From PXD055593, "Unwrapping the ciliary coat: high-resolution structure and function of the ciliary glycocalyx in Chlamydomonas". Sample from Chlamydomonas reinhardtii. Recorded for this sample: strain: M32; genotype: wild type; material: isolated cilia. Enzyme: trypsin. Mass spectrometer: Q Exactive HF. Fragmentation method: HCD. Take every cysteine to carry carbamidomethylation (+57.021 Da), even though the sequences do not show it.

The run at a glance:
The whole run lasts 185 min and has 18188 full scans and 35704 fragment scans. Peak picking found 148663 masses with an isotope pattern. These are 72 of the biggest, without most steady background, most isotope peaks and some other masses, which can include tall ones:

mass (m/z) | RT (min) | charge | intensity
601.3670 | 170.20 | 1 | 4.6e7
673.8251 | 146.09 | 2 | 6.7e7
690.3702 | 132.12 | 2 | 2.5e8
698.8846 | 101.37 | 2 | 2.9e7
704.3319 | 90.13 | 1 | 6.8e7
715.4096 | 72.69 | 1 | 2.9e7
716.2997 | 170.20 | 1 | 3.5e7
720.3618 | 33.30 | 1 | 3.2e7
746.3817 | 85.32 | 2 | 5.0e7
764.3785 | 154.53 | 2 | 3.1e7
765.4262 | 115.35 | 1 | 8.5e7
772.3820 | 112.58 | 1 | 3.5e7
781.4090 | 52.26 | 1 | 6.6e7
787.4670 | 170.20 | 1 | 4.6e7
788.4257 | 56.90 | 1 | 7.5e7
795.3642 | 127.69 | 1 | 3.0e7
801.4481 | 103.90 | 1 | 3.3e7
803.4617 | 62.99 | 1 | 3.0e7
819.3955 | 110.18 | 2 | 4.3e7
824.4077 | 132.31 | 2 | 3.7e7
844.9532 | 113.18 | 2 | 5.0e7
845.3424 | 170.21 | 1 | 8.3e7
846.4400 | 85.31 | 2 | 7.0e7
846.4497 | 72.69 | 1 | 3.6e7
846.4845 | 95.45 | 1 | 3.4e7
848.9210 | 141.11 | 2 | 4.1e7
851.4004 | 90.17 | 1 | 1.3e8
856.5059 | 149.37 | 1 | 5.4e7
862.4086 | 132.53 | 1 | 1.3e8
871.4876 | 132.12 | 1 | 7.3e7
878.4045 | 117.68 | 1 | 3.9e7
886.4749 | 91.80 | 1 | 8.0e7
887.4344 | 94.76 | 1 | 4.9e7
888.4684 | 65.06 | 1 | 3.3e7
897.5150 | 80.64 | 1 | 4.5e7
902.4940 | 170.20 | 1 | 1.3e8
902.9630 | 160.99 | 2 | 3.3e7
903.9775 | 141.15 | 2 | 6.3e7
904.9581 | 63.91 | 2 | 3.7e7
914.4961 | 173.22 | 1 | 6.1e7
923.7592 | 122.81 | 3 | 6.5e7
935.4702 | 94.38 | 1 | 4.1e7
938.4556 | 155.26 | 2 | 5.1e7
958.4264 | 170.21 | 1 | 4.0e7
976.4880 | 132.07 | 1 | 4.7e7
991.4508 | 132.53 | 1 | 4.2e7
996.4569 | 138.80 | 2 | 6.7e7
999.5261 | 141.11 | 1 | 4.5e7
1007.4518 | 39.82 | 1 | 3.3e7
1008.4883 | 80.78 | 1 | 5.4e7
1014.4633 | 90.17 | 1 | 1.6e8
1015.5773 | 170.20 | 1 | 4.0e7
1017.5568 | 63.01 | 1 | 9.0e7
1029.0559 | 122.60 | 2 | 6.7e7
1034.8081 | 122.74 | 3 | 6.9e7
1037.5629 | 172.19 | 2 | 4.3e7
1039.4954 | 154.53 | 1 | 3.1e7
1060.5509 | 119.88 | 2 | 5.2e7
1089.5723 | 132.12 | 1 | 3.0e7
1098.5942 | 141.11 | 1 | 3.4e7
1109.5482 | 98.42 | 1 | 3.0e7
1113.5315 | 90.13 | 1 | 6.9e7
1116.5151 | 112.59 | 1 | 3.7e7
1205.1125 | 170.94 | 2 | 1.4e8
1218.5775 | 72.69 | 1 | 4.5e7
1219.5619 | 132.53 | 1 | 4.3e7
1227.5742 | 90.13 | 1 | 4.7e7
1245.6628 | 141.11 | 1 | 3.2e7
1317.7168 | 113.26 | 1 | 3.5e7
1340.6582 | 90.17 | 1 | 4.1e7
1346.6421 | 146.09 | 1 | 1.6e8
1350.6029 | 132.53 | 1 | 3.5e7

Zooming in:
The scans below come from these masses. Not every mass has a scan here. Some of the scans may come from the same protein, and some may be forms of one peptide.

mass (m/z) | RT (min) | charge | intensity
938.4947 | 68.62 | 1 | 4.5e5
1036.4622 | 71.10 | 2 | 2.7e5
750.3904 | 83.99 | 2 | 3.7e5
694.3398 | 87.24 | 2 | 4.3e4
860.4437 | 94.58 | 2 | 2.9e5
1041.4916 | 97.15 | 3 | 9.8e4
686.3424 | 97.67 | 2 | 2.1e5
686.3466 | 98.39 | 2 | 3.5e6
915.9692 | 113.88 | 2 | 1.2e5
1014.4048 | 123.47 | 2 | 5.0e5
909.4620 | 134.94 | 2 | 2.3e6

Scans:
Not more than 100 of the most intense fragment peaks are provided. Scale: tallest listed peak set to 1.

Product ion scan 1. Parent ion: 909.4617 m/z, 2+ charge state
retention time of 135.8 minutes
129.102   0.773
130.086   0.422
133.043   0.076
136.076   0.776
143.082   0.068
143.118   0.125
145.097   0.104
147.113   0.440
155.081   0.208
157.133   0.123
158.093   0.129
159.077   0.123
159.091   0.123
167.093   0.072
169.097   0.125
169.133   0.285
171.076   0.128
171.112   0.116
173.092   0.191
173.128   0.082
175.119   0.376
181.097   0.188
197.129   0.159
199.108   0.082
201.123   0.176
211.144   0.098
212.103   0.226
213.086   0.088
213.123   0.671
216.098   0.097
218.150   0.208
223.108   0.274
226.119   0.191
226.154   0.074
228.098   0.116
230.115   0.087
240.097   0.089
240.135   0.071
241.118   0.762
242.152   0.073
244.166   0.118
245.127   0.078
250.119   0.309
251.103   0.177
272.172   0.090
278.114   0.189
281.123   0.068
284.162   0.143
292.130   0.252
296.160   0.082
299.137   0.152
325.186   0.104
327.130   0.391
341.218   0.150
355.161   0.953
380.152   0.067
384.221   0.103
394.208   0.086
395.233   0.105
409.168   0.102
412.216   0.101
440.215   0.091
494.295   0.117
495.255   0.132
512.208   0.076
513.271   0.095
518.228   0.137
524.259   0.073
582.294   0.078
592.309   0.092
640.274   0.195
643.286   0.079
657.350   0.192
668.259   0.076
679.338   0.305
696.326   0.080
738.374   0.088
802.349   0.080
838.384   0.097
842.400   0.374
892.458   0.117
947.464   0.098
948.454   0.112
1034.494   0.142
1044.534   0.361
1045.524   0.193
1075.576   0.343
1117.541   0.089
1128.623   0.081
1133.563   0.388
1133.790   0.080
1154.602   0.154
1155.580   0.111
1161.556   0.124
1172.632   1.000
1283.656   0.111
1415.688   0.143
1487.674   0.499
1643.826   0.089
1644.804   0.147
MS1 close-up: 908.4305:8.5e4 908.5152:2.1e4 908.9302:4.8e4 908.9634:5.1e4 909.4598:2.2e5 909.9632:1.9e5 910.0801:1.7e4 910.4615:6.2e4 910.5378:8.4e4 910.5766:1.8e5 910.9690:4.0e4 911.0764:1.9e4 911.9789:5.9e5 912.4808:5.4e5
Fragment annotation: 175.119 = y_1 +R | 1034.494 = y_9 | 1133.563 = y_10 +V | 171.112 = b_2 +VA | 242.152 = b_3 +A | 341.218 = b_4 +V | 1415.688 = b_14 | 1643.826 = b_16 +VE | 158.093 = y_1-17 | 143.118 = a_2
Best candidate: VAAVQDTVAAM[Oxidation]RDAVER, probability 35%
Protein: Kinesin motor domain-containing protein (CHLRE_16g672497v5, A0A2K3CVQ1), if the peptide is right

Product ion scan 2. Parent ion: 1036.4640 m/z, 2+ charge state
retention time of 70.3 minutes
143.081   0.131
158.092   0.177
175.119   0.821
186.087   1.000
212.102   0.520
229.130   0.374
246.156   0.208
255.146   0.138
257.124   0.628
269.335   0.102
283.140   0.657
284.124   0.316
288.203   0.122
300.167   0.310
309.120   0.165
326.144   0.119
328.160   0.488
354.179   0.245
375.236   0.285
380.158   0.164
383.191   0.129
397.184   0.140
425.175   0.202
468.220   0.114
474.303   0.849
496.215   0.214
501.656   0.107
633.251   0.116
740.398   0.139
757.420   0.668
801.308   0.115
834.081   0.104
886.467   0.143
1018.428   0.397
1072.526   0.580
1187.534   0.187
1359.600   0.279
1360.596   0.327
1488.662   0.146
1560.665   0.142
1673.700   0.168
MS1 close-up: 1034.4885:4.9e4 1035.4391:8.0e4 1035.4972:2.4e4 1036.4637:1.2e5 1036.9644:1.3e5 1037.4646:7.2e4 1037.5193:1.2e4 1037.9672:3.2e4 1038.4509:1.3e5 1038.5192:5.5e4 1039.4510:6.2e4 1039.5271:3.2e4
Fragment annotation: 175.119 = y_1 +R | 288.203 = y_2 +L | 375.236 = y_3 +S | 474.303 = y_4 +V | 757.420 = y_7 +PAD | 886.467 = y_8 +E | 1072.526 = y_10 +GE | 1359.600 = y_13 +GDD | 186.087 = b_3 +GGA | 257.124 = b_4 +A | 328.160 = b_5 +A | 740.398 = y_7-17 | 496.215 = b_7-17 | 158.092 = a_3 | 229.130 = a_4 | 300.167 = a_5 | 143.081 = AA internal | 284.124 = PAD internal | 383.191 = PADV internal | 1360.596 = y_13 13C
Best candidate: GGAAAANAEGDDGEEPADVSLR, probability 99%
Protein: Protein kinase domain-containing protein (CHLRE_03g164250v5, A0A2K3DWM0)

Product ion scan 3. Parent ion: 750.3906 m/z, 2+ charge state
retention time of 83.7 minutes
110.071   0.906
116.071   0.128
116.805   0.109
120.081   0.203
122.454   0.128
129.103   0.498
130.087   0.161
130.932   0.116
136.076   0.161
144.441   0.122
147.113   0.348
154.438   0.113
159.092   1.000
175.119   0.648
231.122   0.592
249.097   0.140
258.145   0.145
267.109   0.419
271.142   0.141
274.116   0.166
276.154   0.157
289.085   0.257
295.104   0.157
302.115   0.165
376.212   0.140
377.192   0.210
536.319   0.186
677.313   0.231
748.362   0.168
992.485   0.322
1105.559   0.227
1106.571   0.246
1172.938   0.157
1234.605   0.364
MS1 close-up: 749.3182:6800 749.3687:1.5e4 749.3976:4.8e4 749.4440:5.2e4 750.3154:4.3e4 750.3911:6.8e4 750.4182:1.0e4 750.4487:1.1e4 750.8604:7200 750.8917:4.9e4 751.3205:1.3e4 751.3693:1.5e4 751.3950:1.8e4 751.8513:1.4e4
Fragment annotation: 175.119 = y_1 +R | 677.313 = y_5 | 748.362 = y_6 +A | 992.485 = y_8 +MI | 1105.559 = y_9 +I | 1234.605 = y_10 +E | 377.192 = b_3-18 | 110.071 = immonium H | 120.081 = immonium F | 1106.571 = y_9 13C
Best candidate: KHEIMIAPEFER, probability 99%
Protein: Dynein light chain roadblock (LC7, Q9SWQ6)

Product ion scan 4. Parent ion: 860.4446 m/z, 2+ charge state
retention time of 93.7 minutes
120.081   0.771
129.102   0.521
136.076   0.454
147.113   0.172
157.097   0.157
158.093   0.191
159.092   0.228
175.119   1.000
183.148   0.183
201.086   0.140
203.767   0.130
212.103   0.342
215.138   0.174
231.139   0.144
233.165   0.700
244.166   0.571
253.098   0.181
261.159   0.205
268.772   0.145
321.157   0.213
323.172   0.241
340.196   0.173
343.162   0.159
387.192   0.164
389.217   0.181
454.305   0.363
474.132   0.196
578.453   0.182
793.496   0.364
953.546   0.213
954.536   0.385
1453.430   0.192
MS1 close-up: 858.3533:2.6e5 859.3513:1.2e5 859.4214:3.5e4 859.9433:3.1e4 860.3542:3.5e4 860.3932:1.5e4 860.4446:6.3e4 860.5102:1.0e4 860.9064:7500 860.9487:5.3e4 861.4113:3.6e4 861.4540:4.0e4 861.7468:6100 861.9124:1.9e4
Fragment annotation: 147.113 = y_1 +K | 244.166 = y_2 +P | 454.305 = y_4 +PL | 793.496 = y_7 +PNK | 261.159 = b_2 +FL | 389.217 = b_3 +Q | 129.102 = y_1-18 | 233.165 = a_2 | 212.103 = PN internal | 340.196 = PNK internal | 120.081 = immonium F | 136.076 = immonium Y
Best candidate: FLQMYEDPNKPLPK, probability 90%
Protein: Protein kinase domain-containing protein (CHLRE_03g164250v5, A0A2K3DWM0)

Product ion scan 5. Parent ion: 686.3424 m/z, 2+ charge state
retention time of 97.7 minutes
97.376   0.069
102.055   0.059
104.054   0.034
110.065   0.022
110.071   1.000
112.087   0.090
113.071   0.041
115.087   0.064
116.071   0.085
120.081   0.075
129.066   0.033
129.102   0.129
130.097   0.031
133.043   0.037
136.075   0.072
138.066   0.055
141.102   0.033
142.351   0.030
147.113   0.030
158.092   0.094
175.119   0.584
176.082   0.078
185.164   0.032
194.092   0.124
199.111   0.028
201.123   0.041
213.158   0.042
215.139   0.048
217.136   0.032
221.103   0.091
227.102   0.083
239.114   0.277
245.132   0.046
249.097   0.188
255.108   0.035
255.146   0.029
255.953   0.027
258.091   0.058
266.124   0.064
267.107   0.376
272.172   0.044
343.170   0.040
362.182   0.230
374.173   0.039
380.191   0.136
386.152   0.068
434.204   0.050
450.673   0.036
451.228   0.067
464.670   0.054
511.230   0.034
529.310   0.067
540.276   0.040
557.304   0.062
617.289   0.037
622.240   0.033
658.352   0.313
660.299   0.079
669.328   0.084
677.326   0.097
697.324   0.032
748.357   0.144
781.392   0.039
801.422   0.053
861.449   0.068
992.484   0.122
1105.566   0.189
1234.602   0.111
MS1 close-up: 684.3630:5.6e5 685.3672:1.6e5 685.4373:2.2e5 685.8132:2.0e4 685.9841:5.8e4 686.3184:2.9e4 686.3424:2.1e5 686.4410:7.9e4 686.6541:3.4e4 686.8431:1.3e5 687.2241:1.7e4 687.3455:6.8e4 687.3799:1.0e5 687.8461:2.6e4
Compared with scan 3, this peptide measures about 128.10 Da lighter. The peaks in common include scan 3's y_1, y_5, y_6, y_8, y_9 and y_10.
Fragment annotation: 175.119 = y_1 +R | 451.228 = y_3 +FE | 677.326 = y_5 +PE | 748.357 = y_6 +A | 861.449 = y_7 +I | 992.484 = y_8 +M | 1105.566 = y_9 +I | 1234.602 = y_10 +E | 267.107 = b_2 +HE | 380.191 = b_3 +I | 511.230 = b_4 +M | 158.092 = y_1-17 | 434.204 = y_3-17 | 660.299 = y_5-17 | 249.097 = b_2-18 | 362.182 = b_3-18 | 239.114 = a_2 | 217.136 = IM-28 internal | 227.102 = PE internal | 245.132 = IM internal | 374.173 = EIM internal | 102.055 = immonium E | 104.054 = immonium M | 110.071 = immonium H | 112.087 = immonium R-17 | 120.081 = immonium F
Best candidate: HEIMIAPEFER, probability 99%
Protein: Dynein light chain roadblock (LC7, Q9SWQ6)

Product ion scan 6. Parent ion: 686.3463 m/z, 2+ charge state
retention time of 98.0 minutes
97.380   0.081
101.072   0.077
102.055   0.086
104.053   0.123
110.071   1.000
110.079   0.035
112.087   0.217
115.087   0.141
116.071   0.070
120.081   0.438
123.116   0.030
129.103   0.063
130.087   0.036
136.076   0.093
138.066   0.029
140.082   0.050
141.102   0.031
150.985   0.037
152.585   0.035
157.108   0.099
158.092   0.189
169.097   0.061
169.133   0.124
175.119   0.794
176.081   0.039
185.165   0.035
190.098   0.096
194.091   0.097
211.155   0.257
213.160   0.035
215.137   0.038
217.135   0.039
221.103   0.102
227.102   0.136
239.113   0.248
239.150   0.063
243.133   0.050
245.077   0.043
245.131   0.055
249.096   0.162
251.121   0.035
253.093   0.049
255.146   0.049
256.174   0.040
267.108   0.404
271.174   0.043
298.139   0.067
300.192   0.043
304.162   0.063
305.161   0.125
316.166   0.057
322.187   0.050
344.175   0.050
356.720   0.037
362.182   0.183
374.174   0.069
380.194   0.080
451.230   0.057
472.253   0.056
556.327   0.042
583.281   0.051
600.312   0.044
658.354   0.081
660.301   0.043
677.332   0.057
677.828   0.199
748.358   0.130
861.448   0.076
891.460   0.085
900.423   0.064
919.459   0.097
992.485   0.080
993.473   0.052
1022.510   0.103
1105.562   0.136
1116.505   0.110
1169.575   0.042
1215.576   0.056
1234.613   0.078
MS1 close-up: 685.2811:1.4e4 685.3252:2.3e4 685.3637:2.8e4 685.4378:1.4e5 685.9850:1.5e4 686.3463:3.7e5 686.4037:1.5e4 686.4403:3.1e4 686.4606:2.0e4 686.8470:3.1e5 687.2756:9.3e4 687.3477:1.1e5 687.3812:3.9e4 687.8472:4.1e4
Same precursor as scan 5 and at about the same time. Recurring here: scan 5's y_1, y_3, y_5, y_6, y_7, y_8, y_9 and y_10.
Fragment annotation: 175.119 = y_1 +R | 304.162 = y_2 +E | 451.230 = y_3 +F | 677.332 = y_5 +PE | 748.358 = y_6 +A | 861.448 = y_7 +I | 992.485 = y_8 +M | 1105.562 = y_9 +I | 1234.613 = y_10 +E | 267.108 = b_2 +HE | 380.194 = b_3 +I | 157.108 = y_1-18 | 158.092 = y_1-17 | 660.301 = y_5-17 | 249.096 = b_2-18 | 362.182 = b_3-18 | 239.113 = a_2 | 677.828 = precursor-17^2+ | 141.102 = AP-28 internal | 169.097 = AP internal | 215.137 = EI-28 internal | 217.135 = IM-28 internal | 227.102 = PE internal | 243.133 = EI internal | 245.131 = IM internal | 298.139 = APE internal | 374.174 = EIM internal | 102.055 = immonium E | 104.053 = immonium M | 110.071 = immonium H | 112.087 = immonium R-17 | 120.081 = immonium F
Best candidate: HEIMIAPEFER, probability 99%
Protein: Dynein light chain roadblock (LC7, Q9SWQ6)

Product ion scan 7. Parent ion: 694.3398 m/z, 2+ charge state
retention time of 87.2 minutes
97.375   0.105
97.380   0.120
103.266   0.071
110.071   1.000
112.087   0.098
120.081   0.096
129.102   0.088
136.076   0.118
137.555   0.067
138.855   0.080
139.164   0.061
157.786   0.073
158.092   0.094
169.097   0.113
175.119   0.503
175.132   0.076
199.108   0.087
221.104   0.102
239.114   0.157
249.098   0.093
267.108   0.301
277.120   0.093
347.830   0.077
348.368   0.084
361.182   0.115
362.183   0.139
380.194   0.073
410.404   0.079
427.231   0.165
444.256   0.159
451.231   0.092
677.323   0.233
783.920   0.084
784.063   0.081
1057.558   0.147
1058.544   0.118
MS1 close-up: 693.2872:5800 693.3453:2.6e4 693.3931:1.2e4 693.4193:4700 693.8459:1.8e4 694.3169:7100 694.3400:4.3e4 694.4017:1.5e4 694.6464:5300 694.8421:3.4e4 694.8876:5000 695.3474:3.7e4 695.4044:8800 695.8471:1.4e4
Against scan 6, the neutral mass is about 15.99 Da heavier. Recurring here: that scan's b_2, b_3, y_1, y_3 and y_5.
Fragment annotation: 175.119 = y_1 +R | 451.231 = y_3 +FE | 677.323 = y_5 +PE | 267.108 = b_2 +HE | 380.194 = b_3 +I | 158.092 = y_1-17 | 249.098 = b_2-18 | 362.183 = b_3-18 | 239.114 = a_2 | 169.097 = AP internal | 277.120 = EF internal | 110.071 = immonium H | 112.087 = immonium R-17 | 120.081 = immonium F
Best candidate: HEIM[Oxidation]IAPEFER, probability 99%
Protein: Dynein light chain roadblock (LC7, Q9SWQ6)

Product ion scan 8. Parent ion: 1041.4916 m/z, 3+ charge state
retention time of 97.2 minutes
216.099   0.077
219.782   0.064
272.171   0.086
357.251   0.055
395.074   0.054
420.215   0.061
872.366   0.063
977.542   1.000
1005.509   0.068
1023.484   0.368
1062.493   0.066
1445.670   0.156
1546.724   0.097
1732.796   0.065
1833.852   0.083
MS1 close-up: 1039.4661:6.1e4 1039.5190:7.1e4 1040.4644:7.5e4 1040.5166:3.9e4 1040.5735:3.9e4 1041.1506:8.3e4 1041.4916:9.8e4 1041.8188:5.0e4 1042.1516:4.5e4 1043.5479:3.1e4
Fragment annotation: 420.215 = y_4 | 1062.493 = y_14 | 1445.670 = y_19 | 1546.724 = y_20 +T | 1732.796 = y_21 +W | 1833.852 = y_22 +T | 216.099 = b_3 +GAS
Best candidate: GASYPVPAASSYHTWTGPSAAGGGGGAGAGTGSTR via the M+1 peak, probability 60%
Protein: Protein kinase domain-containing protein (CHLRE_03g164250v5, A0A2K3DWM0), if the peptide is right

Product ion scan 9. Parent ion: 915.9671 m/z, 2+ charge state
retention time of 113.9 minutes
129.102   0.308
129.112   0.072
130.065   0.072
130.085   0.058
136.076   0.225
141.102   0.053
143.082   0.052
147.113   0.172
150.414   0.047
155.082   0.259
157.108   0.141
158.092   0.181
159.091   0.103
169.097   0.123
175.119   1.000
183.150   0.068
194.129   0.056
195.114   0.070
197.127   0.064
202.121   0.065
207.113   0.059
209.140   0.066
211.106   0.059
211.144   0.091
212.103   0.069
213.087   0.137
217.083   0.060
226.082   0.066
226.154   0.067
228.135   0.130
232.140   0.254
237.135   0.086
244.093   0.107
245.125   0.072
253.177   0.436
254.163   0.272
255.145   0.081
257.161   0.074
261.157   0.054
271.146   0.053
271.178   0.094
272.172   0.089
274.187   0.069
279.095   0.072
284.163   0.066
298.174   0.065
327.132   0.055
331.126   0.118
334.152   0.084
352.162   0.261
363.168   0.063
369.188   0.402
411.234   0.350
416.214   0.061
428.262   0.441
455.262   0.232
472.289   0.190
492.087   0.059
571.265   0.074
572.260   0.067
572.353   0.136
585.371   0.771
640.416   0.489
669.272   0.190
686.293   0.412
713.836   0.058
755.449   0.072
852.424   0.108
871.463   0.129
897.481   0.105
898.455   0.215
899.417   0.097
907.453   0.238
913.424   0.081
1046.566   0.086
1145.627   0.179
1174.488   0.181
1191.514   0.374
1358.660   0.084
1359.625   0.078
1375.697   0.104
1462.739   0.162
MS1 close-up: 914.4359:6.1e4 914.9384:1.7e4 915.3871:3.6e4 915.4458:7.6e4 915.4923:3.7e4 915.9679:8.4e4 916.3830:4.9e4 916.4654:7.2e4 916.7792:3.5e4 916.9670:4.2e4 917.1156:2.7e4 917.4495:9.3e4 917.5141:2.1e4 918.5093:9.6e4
Fragment annotation: 175.119 = y_1 +R | 274.187 = y_2 +V | 428.262 = y_4 +PG | 640.416 = y_6 +LV | 755.449 = y_7 +D | 1046.566 = y_9 +QY | 1145.627 = y_10 +V | 1462.739 = y_13 +AMD | 254.163 = b_2 +RP | 369.188 = b_3 +D | 571.265 = b_5 +AM | 686.293 = b_6 +D | 913.424 = b_8 +VQ | 1191.514 = b_10 +YD | 157.108 = y_1-18 | 158.092 = y_1-17 | 257.161 = y_2-17 | 411.234 = y_4-17 | 237.135 = b_2-17 | 352.162 = b_3-17 | 669.272 = b_6-17 | 1174.488 = b_10-17 | 129.112 = a_1 | 907.453 = precursor-17^2+ | 155.082 = PG internal | 197.127 = VP internal | 213.087 = PD internal | 228.135 = VQ internal | 136.076 = immonium Y
Best candidate: RPDAMDVQYDLVPGVR, probability 99%
Protein: Protein kinase domain-containing protein (CHLRE_03g164250v5, A0A2K3DWM0)

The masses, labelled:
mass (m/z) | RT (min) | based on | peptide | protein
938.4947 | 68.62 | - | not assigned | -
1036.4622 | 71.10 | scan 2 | GGAAAANAEGDDGEEPADVSLR | Protein kinase domain-containing protein (A0A2K3DWM0)
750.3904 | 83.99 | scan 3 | KHEIMIAPEFER | LC7
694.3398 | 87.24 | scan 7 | HEIM[Oxidation]IAPEFER | LC7
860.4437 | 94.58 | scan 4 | FLQMYEDPNKPLPK | Protein kinase domain-containing protein (A0A2K3DWM0)
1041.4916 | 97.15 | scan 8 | GASYPVPAASSYHTWTGPSAAGGGGGAGAGTGSTR via the M+1 peak (uncertain) | Protein kinase domain-containing protein (A0A2K3DWM0), if the peptide is right
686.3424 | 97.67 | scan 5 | HEIMIAPEFER | LC7
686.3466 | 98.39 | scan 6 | HEIMIAPEFER | LC7
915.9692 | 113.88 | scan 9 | RPDAMDVQYDLVPGVR | Protein kinase domain-containing protein (A0A2K3DWM0)
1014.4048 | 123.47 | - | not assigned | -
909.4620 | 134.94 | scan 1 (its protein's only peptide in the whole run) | VAAVQDTVAAM[Oxidation]RDAVER (only a guess) | Kinesin motor domain-containing protein (A0A2K3CVQ1), if the peptide is right (rests on one peptide)

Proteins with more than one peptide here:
- Scans 2, 4 and 9: 3 peptides of Protein kinase domain-containing protein (CHLRE_03g164250v5, A0A2K3DWM0). These scans cover residues 214-229, 504-517 and 1244-1265 of its 2094 residues. Scan 8 may belong here too.
- Scans 3, 5, 6 and 7: 2 peptides of Dynein light chain roadblock (LC7, Q9SWQ6). These scans cover residues 78-89 of its 105 residues.